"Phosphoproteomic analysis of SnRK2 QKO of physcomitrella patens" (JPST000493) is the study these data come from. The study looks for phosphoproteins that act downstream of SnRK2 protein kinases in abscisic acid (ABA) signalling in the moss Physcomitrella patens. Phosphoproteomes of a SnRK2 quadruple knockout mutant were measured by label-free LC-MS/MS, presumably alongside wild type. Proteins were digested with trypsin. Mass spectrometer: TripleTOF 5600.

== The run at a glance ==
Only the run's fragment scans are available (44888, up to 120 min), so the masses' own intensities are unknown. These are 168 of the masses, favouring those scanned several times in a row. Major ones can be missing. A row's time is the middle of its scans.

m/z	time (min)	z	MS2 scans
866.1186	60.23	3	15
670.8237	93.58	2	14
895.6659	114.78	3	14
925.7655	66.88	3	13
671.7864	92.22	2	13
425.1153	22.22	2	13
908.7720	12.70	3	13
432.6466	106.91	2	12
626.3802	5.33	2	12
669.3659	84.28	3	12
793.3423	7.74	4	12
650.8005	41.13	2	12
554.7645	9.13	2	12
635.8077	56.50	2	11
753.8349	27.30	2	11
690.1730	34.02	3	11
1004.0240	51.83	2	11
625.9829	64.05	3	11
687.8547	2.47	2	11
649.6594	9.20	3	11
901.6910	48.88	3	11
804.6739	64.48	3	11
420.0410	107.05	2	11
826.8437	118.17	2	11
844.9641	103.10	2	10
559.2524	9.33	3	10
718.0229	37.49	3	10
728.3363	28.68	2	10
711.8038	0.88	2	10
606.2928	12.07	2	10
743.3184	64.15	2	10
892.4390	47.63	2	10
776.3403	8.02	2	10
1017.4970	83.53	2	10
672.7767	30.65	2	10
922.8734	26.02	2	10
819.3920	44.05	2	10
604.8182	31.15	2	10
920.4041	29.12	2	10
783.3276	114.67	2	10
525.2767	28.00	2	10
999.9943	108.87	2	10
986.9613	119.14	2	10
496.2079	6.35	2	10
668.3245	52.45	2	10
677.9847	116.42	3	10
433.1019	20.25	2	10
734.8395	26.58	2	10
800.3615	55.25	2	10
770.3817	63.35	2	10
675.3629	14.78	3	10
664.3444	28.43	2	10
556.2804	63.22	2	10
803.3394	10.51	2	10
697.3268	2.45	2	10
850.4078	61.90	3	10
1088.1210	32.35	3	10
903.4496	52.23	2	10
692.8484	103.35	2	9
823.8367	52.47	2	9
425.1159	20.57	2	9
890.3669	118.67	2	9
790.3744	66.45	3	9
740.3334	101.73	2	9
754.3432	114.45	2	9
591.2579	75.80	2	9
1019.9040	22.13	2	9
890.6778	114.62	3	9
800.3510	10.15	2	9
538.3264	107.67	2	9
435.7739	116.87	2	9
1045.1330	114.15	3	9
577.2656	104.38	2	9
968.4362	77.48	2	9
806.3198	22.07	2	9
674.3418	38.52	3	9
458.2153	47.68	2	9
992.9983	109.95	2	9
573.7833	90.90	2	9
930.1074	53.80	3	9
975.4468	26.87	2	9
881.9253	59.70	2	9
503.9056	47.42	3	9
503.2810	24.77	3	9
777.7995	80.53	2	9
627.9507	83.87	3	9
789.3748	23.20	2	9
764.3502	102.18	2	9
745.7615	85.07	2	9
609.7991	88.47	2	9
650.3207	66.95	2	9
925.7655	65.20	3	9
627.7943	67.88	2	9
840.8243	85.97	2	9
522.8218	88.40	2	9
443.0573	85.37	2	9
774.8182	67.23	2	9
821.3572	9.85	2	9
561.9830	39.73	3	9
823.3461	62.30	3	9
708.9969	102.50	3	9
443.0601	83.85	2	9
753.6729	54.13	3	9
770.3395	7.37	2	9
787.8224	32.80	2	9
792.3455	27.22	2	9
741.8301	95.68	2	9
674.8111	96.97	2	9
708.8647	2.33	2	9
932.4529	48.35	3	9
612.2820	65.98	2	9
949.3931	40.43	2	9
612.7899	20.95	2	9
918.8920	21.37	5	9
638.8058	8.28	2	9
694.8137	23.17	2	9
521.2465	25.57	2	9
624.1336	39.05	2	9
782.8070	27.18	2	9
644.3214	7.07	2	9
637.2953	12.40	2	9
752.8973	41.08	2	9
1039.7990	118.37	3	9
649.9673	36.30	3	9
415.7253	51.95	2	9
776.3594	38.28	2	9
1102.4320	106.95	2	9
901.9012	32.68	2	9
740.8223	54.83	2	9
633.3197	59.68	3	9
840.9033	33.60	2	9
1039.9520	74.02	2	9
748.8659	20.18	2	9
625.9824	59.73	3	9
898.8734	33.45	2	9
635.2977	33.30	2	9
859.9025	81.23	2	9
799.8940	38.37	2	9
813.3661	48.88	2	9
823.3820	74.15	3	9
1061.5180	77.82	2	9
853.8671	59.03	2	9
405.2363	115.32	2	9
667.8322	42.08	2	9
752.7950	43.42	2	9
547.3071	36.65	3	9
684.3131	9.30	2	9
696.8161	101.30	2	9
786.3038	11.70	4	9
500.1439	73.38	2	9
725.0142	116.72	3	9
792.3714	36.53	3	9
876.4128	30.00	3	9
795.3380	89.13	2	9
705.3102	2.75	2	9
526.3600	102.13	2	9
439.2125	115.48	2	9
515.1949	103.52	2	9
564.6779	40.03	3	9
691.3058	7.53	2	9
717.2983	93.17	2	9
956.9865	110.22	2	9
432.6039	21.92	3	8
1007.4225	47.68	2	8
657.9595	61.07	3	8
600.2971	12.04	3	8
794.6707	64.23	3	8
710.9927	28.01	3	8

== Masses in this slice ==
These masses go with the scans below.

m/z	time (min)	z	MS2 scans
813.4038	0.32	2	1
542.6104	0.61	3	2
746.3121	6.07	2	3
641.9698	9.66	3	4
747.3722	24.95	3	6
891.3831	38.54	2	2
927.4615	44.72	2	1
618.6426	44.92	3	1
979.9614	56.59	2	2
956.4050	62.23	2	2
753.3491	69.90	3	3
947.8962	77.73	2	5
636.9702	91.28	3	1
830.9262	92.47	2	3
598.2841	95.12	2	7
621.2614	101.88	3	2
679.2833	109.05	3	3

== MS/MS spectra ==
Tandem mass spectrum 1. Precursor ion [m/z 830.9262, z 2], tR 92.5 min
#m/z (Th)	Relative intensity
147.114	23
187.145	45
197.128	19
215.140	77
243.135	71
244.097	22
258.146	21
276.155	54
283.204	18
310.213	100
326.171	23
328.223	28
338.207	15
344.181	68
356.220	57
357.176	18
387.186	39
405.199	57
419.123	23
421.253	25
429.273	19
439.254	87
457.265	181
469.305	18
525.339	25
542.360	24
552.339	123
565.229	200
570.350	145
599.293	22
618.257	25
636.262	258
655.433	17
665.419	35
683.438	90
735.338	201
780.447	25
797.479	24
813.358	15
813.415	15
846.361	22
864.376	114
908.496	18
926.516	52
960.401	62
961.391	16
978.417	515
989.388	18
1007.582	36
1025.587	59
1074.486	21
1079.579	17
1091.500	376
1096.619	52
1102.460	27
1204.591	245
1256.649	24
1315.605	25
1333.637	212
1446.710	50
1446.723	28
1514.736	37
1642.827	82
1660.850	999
Candidates:
1. LTIELINEVAC(cam)EEK, probability 99%
Assigned peaks: y1 at 147.114; y2 at 276.155; y3 at 405.199; y4 at 565.229; y5 at 636.262; y6 at 735.338; y7 at 864.376; y8 at 978.417; y9 at 1091.500; y10 at 1204.591; y11 at 1333.637; y12 at 1446.710; b2 at 215.140; b3 at 328.223; b4 at 457.265; b5 at 570.350; b6 at 683.438; b7 at 797.479; b8 at 926.516; b9 at 1025.587; b10 at 1096.619; b11 at 1256.649; b13 at 1514.736; y2-H2O at 258.146; y3-H2O at 387.186; y5-H2O at 618.257; y7-H2O at 846.361; y8-H2O at 960.401; y8-NH3 at 961.391; y9-NH3 at 1074.486; y11-H2O at 1315.605; b2-H2O at 197.128; b3-H2O at 310.213; b4-H2O at 439.254; b5-H2O at 552.339; b6-H2O at 665.419; b7-NH3 at 780.447; b8-H2O at 908.496; b9-H2O at 1007.582; b10-NH3 at 1079.579; a2 at 187.145; a4 at 429.273; precursor at 1660.850; int. IE at 243.135; int. TIE-H2O at 326.171; int. IEL-H2O at 338.207; int. TIE at 344.181; int. IEL at 356.220; int. INE at 357.176; int. C(cam)EE at 419.123; int. IELI at 469.305

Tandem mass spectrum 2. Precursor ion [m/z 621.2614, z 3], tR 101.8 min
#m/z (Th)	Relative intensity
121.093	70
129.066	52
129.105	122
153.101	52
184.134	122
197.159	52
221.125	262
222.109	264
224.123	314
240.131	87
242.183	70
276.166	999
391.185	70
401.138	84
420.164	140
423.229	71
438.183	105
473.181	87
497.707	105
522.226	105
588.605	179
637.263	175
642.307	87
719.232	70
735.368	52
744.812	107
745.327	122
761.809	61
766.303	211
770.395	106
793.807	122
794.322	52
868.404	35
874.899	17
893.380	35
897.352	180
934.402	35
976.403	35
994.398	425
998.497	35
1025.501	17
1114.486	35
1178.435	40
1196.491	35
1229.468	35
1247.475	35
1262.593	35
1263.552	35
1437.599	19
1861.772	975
Candidates:
1. KLS(ph)DSEKPMEDMDTR, probability 55%
2. KLSDS(ph)EKPMEDMDTR, probability 40%
Assigned peaks under the best match: y2 at 276.166; y4 at 522.226; y5 at 637.263; y6 at 766.303; y7 at 897.352; y8 at 994.398; y8++ at 497.707; b2 at 242.183; b13++ at 793.807; y8-H2O at 976.403; y13-H3PO4++ at 761.809; b6-H3PO4 at 642.307; b7-H3PO4 at 770.395; b9-H3PO4 at 998.497; b13-H3PO4++ at 744.812; precursor-H3PO4+++ at 588.605; precursor at 1861.772; int. PMEDMD at 719.232

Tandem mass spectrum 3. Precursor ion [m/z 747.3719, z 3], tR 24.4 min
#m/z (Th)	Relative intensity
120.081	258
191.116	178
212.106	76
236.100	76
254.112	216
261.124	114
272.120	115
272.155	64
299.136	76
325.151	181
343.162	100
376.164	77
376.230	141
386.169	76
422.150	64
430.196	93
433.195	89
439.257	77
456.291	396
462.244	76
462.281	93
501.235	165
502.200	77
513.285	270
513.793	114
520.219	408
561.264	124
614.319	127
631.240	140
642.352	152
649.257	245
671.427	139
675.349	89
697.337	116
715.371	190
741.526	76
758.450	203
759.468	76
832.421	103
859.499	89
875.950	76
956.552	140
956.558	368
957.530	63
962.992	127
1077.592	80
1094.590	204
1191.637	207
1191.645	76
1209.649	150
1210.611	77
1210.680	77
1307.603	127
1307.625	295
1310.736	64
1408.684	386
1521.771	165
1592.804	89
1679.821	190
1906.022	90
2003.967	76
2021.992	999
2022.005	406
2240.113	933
Candidates:
1. AFPSSASAITPSS(ph)PTSSKPALR, probability 95%
Assigned peaks: y4 at 456.291; y6 at 671.427; y7 at 758.450; y8 at 859.499; y9 at 956.552; y12 at 1307.625; y13 at 1408.684; y14 at 1521.771; y15 at 1592.804; y16 at 1679.821; y17++ at 875.950; y20 at 2021.992; b6 at 561.264; b9 at 832.421; y10-H3PO4++ at 513.285; y12-H3PO4 at 1209.649; y20-H2O at 2003.967; a2 at 191.116; int. PSSA at 343.162; int. PSSAS at 430.196; immonium F at 120.081

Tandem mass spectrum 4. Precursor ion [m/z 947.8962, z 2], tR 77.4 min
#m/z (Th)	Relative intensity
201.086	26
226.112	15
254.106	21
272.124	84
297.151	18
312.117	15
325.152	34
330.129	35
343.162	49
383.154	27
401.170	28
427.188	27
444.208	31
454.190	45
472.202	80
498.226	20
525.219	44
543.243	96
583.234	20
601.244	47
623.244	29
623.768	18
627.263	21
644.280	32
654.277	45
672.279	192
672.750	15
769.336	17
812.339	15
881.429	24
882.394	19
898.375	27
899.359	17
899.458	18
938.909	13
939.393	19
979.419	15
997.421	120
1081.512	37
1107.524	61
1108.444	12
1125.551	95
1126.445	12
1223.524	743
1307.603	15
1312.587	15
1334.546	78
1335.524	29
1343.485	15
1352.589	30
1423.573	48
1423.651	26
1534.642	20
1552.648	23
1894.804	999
Candidates:
1. EAAAEAEPEPTTDATS(ph)PK, probability 70%
2. EAAAEAEPEPTTDAT(ph)SPK, probability 10%
Assigned peaks under the best match: y9 at 997.421; y10 at 1126.445; y11 at 1223.524; y12 at 1352.589; y13 at 1423.573; y14 at 1552.648; y15++ at 812.339; b2 at 201.086; b3 at 272.124; b4 at 343.162; b5 at 472.202; b6 at 543.243; b7 at 672.279; b8 at 769.336; b9 at 898.375; y9-H3PO4 at 899.458; y9-H2O at 979.419; y10-H2O at 1108.444; y11-H3PO4 at 1125.551; y12-H2O at 1334.546; y12-NH3 at 1335.524; y14-H2O at 1534.642; b4-H2O at 325.152; b5-H2O at 454.190; b7-H2O at 654.277; a5 at 444.208; precursor-H2O++ at 938.909; precursor-NH3++ at 939.393; int. EAE-H2O at 312.117; int. EAE at 330.129

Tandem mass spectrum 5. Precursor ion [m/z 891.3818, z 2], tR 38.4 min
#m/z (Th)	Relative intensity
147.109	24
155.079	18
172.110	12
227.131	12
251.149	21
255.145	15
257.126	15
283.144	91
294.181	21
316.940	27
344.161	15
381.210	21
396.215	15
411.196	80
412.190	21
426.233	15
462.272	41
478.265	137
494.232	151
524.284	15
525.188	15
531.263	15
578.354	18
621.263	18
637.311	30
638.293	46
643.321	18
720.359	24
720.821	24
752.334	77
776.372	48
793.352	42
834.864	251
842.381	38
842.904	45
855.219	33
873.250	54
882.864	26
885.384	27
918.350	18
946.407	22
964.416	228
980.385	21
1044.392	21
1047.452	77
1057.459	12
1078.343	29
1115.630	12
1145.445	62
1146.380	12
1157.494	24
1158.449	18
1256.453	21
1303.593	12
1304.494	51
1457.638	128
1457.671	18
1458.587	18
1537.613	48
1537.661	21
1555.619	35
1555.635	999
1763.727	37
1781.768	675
Candidates:
1. (ac)-ALPGQQT(ph)PDNC(cam)PSFK, probability 99%
Assigned peaks: y2 at 294.181; y4 at 478.265; y5 at 638.293; y6 at 752.334; y8 at 964.416; y9 at 1145.445; y12 at 1458.587; y13 at 1555.619; y14++ at 834.864; b4 at 381.210; b11 at 1304.494; y5-NH3 at 621.263; y8-H2O at 946.407; y9-H3PO4 at 1047.452; y10-NH3 at 1256.453; y13-H3PO4 at 1457.638; y13-H2O at 1537.613; b7-H3PO4 at 720.359; b14-H3PO4 at 1537.661; precursor-H3PO4++ at 842.381; precursor-NH3++ at 882.864; int. PGQQ at 411.196

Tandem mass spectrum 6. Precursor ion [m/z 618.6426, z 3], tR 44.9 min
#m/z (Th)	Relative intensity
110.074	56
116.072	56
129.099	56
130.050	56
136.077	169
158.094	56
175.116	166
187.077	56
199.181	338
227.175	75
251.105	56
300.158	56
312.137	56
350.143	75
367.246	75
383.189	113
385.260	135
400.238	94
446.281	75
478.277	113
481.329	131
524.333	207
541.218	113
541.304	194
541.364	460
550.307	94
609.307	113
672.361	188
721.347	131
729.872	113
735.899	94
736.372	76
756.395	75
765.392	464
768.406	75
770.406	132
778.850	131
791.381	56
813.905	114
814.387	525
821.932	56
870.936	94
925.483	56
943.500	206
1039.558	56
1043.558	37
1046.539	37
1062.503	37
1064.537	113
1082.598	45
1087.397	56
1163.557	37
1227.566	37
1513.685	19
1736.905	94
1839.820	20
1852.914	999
Candidates:
1. IIADYVGS(ph)PTTDPLRR, probability 90%
Assigned peaks: y1 at 175.116; y4 at 541.364; y8++ at 478.277; y12++ at 721.347; y13++ at 778.850; y14++ at 814.387; y15++ at 870.936; b2 at 227.175; y1-NH3 at 158.094; y4-NH3 at 524.333; y10-H3PO4++ at 541.304; y12-H3PO4++ at 672.361; y13-H3PO4++ at 729.872; y14-H3PO4++ at 765.392; y15-H3PO4++ at 821.932; a2 at 199.181; int. IAD at 300.158; int. PLR at 367.246; immonium Y at 136.077

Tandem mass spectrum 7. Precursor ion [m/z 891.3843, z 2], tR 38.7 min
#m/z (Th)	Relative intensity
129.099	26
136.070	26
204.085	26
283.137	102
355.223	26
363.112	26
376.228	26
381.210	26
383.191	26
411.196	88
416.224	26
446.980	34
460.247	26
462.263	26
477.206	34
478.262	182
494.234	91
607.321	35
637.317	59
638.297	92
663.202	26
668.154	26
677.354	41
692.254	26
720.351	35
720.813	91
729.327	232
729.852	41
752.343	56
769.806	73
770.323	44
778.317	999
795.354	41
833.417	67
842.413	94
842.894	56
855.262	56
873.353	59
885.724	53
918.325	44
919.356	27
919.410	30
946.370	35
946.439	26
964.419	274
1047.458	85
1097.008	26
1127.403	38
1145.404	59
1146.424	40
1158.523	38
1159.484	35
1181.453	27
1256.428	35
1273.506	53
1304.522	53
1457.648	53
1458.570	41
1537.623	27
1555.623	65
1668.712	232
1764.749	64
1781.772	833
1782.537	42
Same precursor as scan 5 and at about the same time. Shared peaks include that scan's b4, y4, y5, y6, y8, y12 and y13.
Candidates:
1. (ac)-ALPGQQT(ph)PDNC(cam)PSFK, probability 99%
Assigned peaks: y4 at 478.262; y5 at 638.297; y6 at 752.343; y8 at 964.419; y10 at 1273.506; y12 at 1458.570; y13 at 1555.623; y13++ at 778.317; y14 at 1668.712; b4 at 381.210; y9-H3PO4 at 1047.458; y13-H3PO4 at 1457.648; y13-H2O at 1537.623; y13-H3PO4++ at 729.327; y13-NH3++ at 769.806; int. PGQQ at 411.196

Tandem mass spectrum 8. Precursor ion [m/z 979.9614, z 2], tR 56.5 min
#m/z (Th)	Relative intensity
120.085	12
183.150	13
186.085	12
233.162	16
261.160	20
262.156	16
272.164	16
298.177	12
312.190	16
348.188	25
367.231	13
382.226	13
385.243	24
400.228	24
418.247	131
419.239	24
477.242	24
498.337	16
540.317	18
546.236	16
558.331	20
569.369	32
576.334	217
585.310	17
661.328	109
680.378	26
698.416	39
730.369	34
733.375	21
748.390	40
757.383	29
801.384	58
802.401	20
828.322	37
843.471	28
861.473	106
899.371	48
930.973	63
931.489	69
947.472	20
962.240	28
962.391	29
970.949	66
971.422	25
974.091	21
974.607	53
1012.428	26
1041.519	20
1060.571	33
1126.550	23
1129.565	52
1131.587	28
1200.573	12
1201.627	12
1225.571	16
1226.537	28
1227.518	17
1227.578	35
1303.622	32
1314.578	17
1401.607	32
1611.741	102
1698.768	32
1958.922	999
Candidates:
1. FLSPLSSSQLAS(ph)PSSQSR, probability 98%
Assigned peaks: y4 at 477.242; y6 at 661.328; y7 at 828.322; y8 at 899.371; y9 at 1012.428; y11 at 1227.518; y12 at 1314.578; y13 at 1401.607; y15 at 1611.741; y16 at 1698.768; b2 at 261.160; b3 at 348.188; b5 at 558.331; b9 at 947.472; b10 at 1060.571; b11 at 1131.587; y8-H3PO4 at 801.384; y11-H3PO4 at 1129.565; y13-H3PO4 at 1303.622; y15-H3PO4++ at 757.383; b5-H2O at 540.317; a2 at 233.162; precursor-H3PO4++ at 930.973; precursor-H2O++ at 970.949; precursor at 1958.922; int. LSP at 298.177

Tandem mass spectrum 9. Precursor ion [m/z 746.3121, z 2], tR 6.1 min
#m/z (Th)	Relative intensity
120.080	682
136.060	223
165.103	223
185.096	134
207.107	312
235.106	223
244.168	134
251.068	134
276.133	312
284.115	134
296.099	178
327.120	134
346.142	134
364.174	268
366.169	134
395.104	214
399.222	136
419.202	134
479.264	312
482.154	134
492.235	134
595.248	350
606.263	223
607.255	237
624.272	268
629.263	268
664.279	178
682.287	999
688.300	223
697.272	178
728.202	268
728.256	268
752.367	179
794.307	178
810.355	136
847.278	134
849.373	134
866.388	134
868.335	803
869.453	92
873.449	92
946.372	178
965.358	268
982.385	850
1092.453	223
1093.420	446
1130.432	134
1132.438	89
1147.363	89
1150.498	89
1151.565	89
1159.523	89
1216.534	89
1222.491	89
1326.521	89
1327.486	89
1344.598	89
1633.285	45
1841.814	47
Candidates:
1. FSFQNGESPSS(ph)PK, probability 90%
2. FSFQNGESPS(ph)SPK, probability 5%
Assigned peaks under the best match: y2 at 244.168; y5 at 595.248; y6 at 682.287; y8 at 868.335; y9 at 982.385; y11++ at 629.263; b2 at 235.106; b5 at 624.272; b7 at 810.355; y7-NH3 at 794.307; y9-NH3 at 965.358; y10-H2O at 1092.453; y10-NH3 at 1093.420; y11-H3PO4 at 1159.523; y12-H2O at 1326.521; b5-H2O at 606.263; b5-NH3 at 607.255; b6-NH3 at 664.279; b11-H3PO4 at 1150.498; b12-H2O at 1327.486; int. FQ at 276.133; immonium F at 120.080

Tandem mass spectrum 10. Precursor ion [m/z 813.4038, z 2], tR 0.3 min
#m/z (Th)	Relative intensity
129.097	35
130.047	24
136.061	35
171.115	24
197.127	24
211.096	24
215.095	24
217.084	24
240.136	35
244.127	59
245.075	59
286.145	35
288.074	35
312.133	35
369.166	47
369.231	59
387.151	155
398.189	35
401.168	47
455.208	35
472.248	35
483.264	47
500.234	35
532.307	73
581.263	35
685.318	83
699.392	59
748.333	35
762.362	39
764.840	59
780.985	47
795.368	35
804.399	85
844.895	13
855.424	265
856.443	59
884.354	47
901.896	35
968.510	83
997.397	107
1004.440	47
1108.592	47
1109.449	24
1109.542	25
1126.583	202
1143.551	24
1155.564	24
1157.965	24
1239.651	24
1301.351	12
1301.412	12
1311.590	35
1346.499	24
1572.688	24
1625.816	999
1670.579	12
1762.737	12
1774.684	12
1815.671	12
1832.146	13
Candidates:
1. VDGDIGTIGISDHAQK, probability 90%
Assigned peaks: y4 at 483.264; y6 at 685.318; y8 at 855.424; y9 at 968.510; y11 at 1126.583; y12 at 1239.651; b4 at 387.151; b5 at 500.234; b12 at 1143.551; y5-NH3 at 581.263; y11-H2O at 1108.592; y11-NH3 at 1109.542; a3 at 244.127; precursor-H2O++ at 804.399

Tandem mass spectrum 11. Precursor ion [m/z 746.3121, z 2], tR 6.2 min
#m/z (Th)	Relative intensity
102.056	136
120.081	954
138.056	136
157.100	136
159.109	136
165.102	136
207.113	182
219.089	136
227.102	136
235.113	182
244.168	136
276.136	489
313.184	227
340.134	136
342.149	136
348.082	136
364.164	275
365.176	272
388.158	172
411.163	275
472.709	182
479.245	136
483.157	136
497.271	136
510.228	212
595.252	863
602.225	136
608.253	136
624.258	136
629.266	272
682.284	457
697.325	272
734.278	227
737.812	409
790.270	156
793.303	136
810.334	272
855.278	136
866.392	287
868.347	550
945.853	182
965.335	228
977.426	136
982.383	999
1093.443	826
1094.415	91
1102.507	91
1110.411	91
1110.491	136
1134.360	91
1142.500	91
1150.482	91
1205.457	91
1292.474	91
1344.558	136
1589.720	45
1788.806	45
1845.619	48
Same precursor as scan 9 and at about the same time. Recurring here: that scan's y2, y5, y6, y8, y9 and y11++.
Candidates:
1. FSFQNGESPSS(ph)PK, probability 98%
Assigned peaks: y2 at 244.168; y3 at 411.163; y5 at 595.252; y6 at 682.284; y8 at 868.347; y9 at 982.383; y11++ at 629.266; y12 at 1344.558; b4 at 510.228; b7 at 810.334; y3-H3PO4 at 313.184; y5-H3PO4 at 497.271; b3-H2O at 364.164; b7-NH3 at 793.303; b11-H3PO4 at 1150.482; a2 at 207.113; precursor-H3PO4++ at 697.325; precursor-NH3++ at 737.812; int. FQ at 276.136; immonium E at 102.056; immonium F at 120.081

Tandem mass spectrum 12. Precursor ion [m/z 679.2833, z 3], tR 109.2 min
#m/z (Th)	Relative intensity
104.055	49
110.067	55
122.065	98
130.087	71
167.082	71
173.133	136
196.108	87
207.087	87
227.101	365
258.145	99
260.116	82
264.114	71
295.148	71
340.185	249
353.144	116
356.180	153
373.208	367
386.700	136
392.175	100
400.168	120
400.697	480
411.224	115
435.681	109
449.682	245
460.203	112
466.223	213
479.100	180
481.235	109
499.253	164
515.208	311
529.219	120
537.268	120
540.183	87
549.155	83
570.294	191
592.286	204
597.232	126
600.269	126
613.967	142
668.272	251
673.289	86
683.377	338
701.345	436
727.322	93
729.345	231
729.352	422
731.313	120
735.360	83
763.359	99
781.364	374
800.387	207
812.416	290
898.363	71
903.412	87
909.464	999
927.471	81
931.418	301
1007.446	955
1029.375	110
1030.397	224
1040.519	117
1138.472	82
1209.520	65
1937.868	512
Candidates:
1. T(ph)VSHGQHAMPELAGS(ph)PEK, probability 55%
2. TVS(ph)HGQHAMPELAGS(ph)PEK, probability 45%
Assigned peaks under the best match: y3 at 373.208; y5 at 597.232; y6 at 668.272; y7 at 781.364; y9 at 1007.446; y10 at 1138.472; y11 at 1209.520; b8 at 898.363; b8++ at 449.682; b9++ at 515.208; y1-NH3 at 130.087; y2-H2O at 258.145; y3-NH3 at 356.180; y5-H3PO4 at 499.253; y6-H3PO4 at 570.294; y7-H3PO4 at 683.377; y8-H3PO4 at 812.416; y9-H3PO4 at 909.464; y10-H3PO4 at 1040.519; b6-H3PO4 at 592.286; b7-H3PO4 at 729.345; b8-H3PO4 at 800.387; b8-H3PO4++ at 400.697; b9-H3PO4 at 931.418; precursor-H2O+++ at 673.289; int. PE at 227.101; int. PELA at 411.224; immonium M at 104.055

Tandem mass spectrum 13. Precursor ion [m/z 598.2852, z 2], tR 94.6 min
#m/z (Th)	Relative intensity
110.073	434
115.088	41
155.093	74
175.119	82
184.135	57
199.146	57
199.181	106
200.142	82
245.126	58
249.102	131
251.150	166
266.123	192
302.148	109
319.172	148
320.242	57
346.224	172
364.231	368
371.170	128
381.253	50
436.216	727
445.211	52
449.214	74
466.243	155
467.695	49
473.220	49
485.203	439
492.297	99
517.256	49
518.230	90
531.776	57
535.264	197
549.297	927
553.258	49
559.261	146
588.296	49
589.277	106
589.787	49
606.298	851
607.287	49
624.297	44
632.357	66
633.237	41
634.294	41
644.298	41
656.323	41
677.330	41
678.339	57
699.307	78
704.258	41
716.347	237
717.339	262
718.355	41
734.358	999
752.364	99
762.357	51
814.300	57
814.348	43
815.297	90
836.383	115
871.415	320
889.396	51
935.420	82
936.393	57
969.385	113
Candidates:
1. LLHQAS(ph)FGSR, probability 99%
Assigned peaks: y1 at 175.119; y3 at 319.172; y4 at 466.243; y5 at 633.237; y8 at 969.385; y8++ at 485.203; b3 at 364.231; b4 at 492.297; y2-NH3 at 245.126; y3-NH3 at 302.148; y4-NH3 at 449.214; y5-H3PO4 at 535.264; y6-H3PO4 at 606.298; y7-H3PO4 at 734.358; y7-NH3 at 815.297; y8-H3PO4 at 871.415; y8-H3PO4++ at 436.216; b3-H2O at 346.224; b6-H3PO4 at 632.357; a2 at 199.181; precursor-H3PO4++ at 549.297; precursor-H2O++ at 589.277; int. LH at 251.150; int. HQ at 266.123; immonium H at 110.073

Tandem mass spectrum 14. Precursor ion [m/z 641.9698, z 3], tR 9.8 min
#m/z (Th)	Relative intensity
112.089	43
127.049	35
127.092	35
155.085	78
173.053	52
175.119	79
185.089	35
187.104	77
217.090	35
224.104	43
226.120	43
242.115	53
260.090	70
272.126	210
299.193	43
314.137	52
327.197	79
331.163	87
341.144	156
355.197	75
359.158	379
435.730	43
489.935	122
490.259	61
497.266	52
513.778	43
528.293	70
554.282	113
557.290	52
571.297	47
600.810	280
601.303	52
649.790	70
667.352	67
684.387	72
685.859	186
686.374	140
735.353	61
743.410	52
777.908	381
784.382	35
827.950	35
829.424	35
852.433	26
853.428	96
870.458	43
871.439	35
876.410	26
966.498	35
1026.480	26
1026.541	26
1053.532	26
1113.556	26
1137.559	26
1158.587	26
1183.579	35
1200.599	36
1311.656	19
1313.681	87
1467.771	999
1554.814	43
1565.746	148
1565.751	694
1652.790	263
Candidates:
1. GDVSPGLSSGVGELGS(ph)NRR, probability 99%
Assigned peaks: y1 at 175.119; y12++ at 649.790; y15 at 1565.746; y16 at 1652.790; y17++ at 876.410; b2 at 173.053; b3 at 272.126; b4 at 359.158; y5-H3PO4 at 571.297; y6-H3PO4 at 684.387; y8-H3PO4 at 870.458; y8-H3PO4++ at 435.730; y10-H3PO4 at 1026.541; y10-H3PO4++ at 513.778; y11-H3PO4 at 1113.556; y11-H3PO4++ at 557.290; y12-H3PO4 at 1200.599; y12-H3PO4++ at 600.810; y13-H3PO4 at 1313.681; y14-H3PO4++ at 685.859; y15-H3PO4 at 1467.771; y16-H3PO4 at 1554.814; y16-H3PO4++ at 777.908; b4-H2O at 341.144; a4 at 331.163; int. SPG-H2O at 224.104; int. SPG at 242.115; int. SPGL at 355.197; immonium R-NH3 at 112.089

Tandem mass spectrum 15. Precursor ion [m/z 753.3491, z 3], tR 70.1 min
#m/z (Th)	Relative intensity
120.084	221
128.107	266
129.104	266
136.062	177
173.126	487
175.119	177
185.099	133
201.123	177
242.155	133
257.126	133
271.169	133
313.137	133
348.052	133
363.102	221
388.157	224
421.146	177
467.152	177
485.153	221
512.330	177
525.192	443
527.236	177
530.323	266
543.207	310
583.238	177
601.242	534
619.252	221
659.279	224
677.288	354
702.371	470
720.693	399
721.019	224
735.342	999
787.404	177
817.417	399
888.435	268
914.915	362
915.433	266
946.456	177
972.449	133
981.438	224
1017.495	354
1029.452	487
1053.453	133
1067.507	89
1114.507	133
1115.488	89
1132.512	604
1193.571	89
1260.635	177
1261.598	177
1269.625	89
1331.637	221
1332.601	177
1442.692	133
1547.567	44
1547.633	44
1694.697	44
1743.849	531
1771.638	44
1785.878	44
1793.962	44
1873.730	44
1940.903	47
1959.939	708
Candidates:
1. TVS(ph)FGNLQAKDEADGDELLR, probability 99%
Assigned peaks: y1 at 175.119; y4 at 530.323; y6 at 702.371; y7 at 817.417; y8 at 888.435; y9 at 1017.495; y10 at 1132.512; y12 at 1331.637; y16 at 1743.849; y18++ at 1029.452; b2 at 201.123; y10-H2O at 1114.507; y10-NH3 at 1115.488; y13-NH3 at 1442.692; y18-H3PO4 at 1959.939; b12-NH3++ at 677.288; a2 at 173.126; precursor-H3PO4+++ at 720.693

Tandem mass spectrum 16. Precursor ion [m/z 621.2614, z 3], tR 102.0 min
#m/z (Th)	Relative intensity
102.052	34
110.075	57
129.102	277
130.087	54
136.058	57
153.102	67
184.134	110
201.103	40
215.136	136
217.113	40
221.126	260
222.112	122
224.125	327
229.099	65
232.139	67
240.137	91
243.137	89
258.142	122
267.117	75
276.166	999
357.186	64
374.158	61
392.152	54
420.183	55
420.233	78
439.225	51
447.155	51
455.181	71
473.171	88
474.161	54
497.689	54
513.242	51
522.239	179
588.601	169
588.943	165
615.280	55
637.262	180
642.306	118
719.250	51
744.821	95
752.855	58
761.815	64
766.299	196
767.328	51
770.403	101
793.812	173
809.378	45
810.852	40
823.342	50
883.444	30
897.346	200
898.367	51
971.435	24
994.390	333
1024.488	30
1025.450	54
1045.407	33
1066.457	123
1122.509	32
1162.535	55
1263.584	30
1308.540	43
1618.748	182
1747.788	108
Candidates:
1. KLS(ph)DSEKPMEDMDTR, probability 60%
2. KLSDS(ph)EKPMEDMDTR, probability 40%
Assigned peaks under the best match: y2 at 276.166; y4 at 522.239; y5 at 637.262; y6 at 766.299; y7 at 897.346; y8 at 994.390; y9 at 1122.509; b13++ at 793.812; y13-H3PO4++ at 761.815; b3-NH3 at 392.152; b6-H3PO4 at 642.306; b7-H3PO4 at 770.403; b13-H3PO4++ at 744.821; precursor-H3PO4+++ at 588.601; int. PM at 229.099; int. PMED at 473.171

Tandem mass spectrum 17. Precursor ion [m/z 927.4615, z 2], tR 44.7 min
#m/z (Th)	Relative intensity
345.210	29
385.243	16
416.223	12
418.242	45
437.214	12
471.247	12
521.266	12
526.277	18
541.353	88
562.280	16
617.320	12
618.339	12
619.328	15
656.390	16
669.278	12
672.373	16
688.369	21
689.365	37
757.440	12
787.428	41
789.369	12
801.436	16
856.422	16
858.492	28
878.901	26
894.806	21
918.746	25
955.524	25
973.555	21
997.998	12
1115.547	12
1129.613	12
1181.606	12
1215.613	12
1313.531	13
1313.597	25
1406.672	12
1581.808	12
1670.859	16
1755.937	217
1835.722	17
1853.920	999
Candidates:
1. IIADYVGS(ph)PTTDPLRR, probability 85%
Assigned peaks: y4 at 541.353; y5 at 656.390; y6 at 757.440; y7 at 858.492; y8 at 955.524; b12 at 1313.597; y12-H3PO4++ at 672.373; b8-H3PO4 at 801.436; b12-H3PO4 at 1215.613; b15-H3PO4 at 1581.808

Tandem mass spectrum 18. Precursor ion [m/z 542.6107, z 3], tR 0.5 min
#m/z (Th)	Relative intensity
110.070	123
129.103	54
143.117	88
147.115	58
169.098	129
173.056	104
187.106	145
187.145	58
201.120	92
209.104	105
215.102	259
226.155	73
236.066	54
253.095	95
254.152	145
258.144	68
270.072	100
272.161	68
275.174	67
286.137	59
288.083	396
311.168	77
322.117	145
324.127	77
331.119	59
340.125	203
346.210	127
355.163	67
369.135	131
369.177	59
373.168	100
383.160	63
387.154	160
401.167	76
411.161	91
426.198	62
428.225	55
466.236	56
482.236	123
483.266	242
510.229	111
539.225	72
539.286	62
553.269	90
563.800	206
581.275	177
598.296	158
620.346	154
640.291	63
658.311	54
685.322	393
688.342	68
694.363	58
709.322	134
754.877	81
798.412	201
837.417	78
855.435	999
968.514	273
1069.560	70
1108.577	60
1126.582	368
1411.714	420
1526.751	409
Same neutral mass as scan 10, at another charge and at about the same time. The peaks in common include scan 10's b4, y4, y6, y8, y9 and y11.
Candidates:
1. VDGDIGTIGISDHAQK, probability 99%
Assigned peaks: y1 at 147.115; y2 at 275.174; y3 at 346.210; y4 at 483.266; y5 at 598.296; y6 at 685.322; y7 at 798.412; y8 at 855.435; y8++ at 428.225; y9 at 968.514; y10 at 1069.560; y11 at 1126.582; y11++ at 563.800; y12++ at 620.346; y14 at 1411.714; y15 at 1526.751; b2 at 215.102; b4 at 387.154; b7 at 658.311; y1-H2O at 129.103; y2-NH3 at 258.144; y4-NH3 at 466.236; y5-NH3 at 581.275; y8-H2O at 837.417; y11-H2O at 1108.577; y15-H2O++ at 754.877; b4-H2O at 369.135; b7-H2O at 640.291; a2 at 187.106; int. DG at 173.056; int. HA at 209.104; int. DH at 253.095; int. IGT-H2O at 254.152; int. IGT at 272.161; int. DGD at 288.083; int. SDH-H2O at 322.117; int. SDH at 340.125; int. DGDI at 401.167; int. SDHA at 411.161; immonium H at 110.070

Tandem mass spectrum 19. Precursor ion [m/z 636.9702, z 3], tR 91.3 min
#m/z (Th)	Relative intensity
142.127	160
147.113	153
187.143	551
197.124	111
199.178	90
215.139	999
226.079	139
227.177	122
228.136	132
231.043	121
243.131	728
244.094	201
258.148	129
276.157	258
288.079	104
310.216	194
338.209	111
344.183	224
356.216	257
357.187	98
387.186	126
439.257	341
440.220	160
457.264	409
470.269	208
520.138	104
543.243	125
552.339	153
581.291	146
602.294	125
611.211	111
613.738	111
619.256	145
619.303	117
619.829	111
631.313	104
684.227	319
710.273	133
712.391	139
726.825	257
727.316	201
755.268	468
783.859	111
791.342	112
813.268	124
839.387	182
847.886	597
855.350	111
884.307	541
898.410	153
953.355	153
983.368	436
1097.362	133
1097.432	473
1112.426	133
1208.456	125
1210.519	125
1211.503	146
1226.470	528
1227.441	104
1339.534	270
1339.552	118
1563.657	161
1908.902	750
Relative to scan 1, the neutral mass is about 248.05 Da heavier. Shared peaks include scan 1's b2, b4, y1 and y2. Moved by the same mass: scan 1's y4 to 813.268, y5 to 884.307, y6 to 983.368, y7 to 1112.426, y8 to 1226.470.
Candidates:
1. LTIELINEVAC(gsh)EEK, probability 85%
Assigned peaks: y1 at 147.113; y2 at 276.157; y4 at 813.268; y5 at 884.307; y6 at 983.368; y7 at 1112.426; y8 at 1226.470; y8++ at 613.738; y9 at 1339.552; y10++ at 726.825; y11++ at 791.342; y12++ at 847.886; y13++ at 898.410; b2 at 215.139; b4 at 457.264; y2-H2O at 258.148; y3-H2O at 387.186; y8-H2O at 1208.456; y11-H2O at 1563.657; y12-NH3++ at 839.387; b3-H2O at 310.216; b4-H2O at 439.257; b5-H2O at 552.339; a2 at 187.143; precursor at 1908.902; int. LI at 227.177; int. IN at 228.136; int. NE at 244.094; int. IEL-H2O at 338.209; int. TIE at 344.183; int. IEL at 356.216

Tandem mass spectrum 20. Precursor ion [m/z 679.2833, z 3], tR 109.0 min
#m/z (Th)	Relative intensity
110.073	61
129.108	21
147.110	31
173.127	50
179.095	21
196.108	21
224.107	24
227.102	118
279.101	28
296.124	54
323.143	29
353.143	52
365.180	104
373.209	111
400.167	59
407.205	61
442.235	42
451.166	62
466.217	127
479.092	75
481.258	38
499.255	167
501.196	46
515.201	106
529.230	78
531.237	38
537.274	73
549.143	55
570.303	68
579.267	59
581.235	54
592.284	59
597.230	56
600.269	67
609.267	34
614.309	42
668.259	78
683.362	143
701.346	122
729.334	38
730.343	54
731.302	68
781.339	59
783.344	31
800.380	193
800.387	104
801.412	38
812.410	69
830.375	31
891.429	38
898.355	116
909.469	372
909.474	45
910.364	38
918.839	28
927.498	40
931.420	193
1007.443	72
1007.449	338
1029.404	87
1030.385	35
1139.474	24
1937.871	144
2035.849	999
Candidates:
1. TVS(ph)HGQHAMPELAGS(ph)PEK, probability 55%
2. T(ph)VSHGQHAMPELAGS(ph)PEK, probability 45%
Assigned peaks under the best match: y1 at 147.110; y3 at 373.209; y5 at 597.230; y6 at 668.259; y7 at 781.339; y9 at 1007.443; b8 at 898.355; b9 at 1029.404; b9++ at 515.201; y4-H3PO4 at 442.235; y5-H3PO4 at 499.255; y7-H3PO4 at 683.362; y8-H3PO4 at 812.410; y9-H3PO4 at 909.469; b4-H3PO4 at 407.205; b6-H3PO4 at 592.284; b7-H3PO4 at 729.334; b7-H3PO4++ at 365.180; b8-H3PO4 at 800.380; b9-H3PO4 at 931.420; b9-H3PO4++ at 466.217; b11-H3PO4++ at 579.267; b15-H3PO4++ at 783.344; a2 at 173.127; int. PE at 227.102; int. HGQ at 323.143; immonium H at 110.073

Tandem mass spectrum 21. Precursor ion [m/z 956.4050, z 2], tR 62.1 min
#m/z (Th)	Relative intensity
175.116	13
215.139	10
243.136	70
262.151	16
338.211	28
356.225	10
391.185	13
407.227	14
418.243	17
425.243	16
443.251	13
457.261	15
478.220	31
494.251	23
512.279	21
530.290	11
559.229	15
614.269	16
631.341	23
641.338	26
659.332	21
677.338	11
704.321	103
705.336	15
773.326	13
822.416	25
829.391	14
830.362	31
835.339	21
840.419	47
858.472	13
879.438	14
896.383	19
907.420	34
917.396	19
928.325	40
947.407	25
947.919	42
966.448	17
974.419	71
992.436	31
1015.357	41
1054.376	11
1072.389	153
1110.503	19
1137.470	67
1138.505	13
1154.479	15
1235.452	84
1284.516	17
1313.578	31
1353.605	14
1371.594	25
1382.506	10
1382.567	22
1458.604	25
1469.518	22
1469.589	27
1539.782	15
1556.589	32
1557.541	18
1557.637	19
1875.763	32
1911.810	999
Candidates:
1. ELLSSFYGSGS(ph)PESESR, probability 99%
Assigned peaks: y1 at 175.116; y2 at 262.151; y4 at 478.220; y6 at 704.321; y8 at 928.325; y9 at 1015.357; y10 at 1072.389; y11 at 1235.452; y12 at 1382.506; y14 at 1556.589; y15++ at 835.339; b2 at 243.136; b4 at 443.251; b5 at 530.290; b6 at 677.338; b7 at 840.419; y8-H3PO4 at 830.362; y9-H3PO4 at 917.396; y10-H3PO4 at 974.419; y10-H2O at 1054.376; y11-H3PO4 at 1137.470; y13-H3PO4 at 1371.594; y14-H3PO4 at 1458.604; b3-H2O at 338.211; b4-H2O at 425.243; b5-H2O at 512.279; b6-H2O at 659.332; b7-H2O at 822.416; b8-H2O at 879.438; b9-H2O at 966.448; b11-H3PO4 at 1110.503; a2 at 215.139; precursor-H3PO4++ at 907.420; precursor-H2O++ at 947.407

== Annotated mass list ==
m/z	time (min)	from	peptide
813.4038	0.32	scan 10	VDGDIGTIGISDHAQK
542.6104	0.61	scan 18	VDGDIGTIGISDHAQK
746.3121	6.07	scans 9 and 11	FSFQNGESPSS(ph)PK
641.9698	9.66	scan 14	GDVSPGLSSGVGELGS(ph)NRR
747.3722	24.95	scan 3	AFPSSASAITPSS(ph)PTSSKPALR
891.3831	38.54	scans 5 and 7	(ac)-ALPGQQT(ph)PDNC(cam)PSFK
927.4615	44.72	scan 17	IIADYVGS(ph)PTTDPLRR
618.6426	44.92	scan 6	IIADYVGS(ph)PTTDPLRR
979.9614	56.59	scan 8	FLSPLSSSQLAS(ph)PSSQSR
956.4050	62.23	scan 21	ELLSSFYGSGS(ph)PESESR
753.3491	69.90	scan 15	TVS(ph)FGNLQAKDEADGDELLR
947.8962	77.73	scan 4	EAAAEAEPEPTTDATS(ph)PK (site uncertain)
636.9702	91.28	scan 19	LTIELINEVAC(gsh)EEK
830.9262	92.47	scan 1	LTIELINEVAC(cam)EEK
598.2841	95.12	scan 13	LLHQAS(ph)FGSR
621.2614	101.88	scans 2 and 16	KLS(ph)DSEKPMEDMDTR (site uncertain)
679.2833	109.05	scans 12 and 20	T(ph)VSHGQHAMPELAGS(ph)PEK (site uncertain)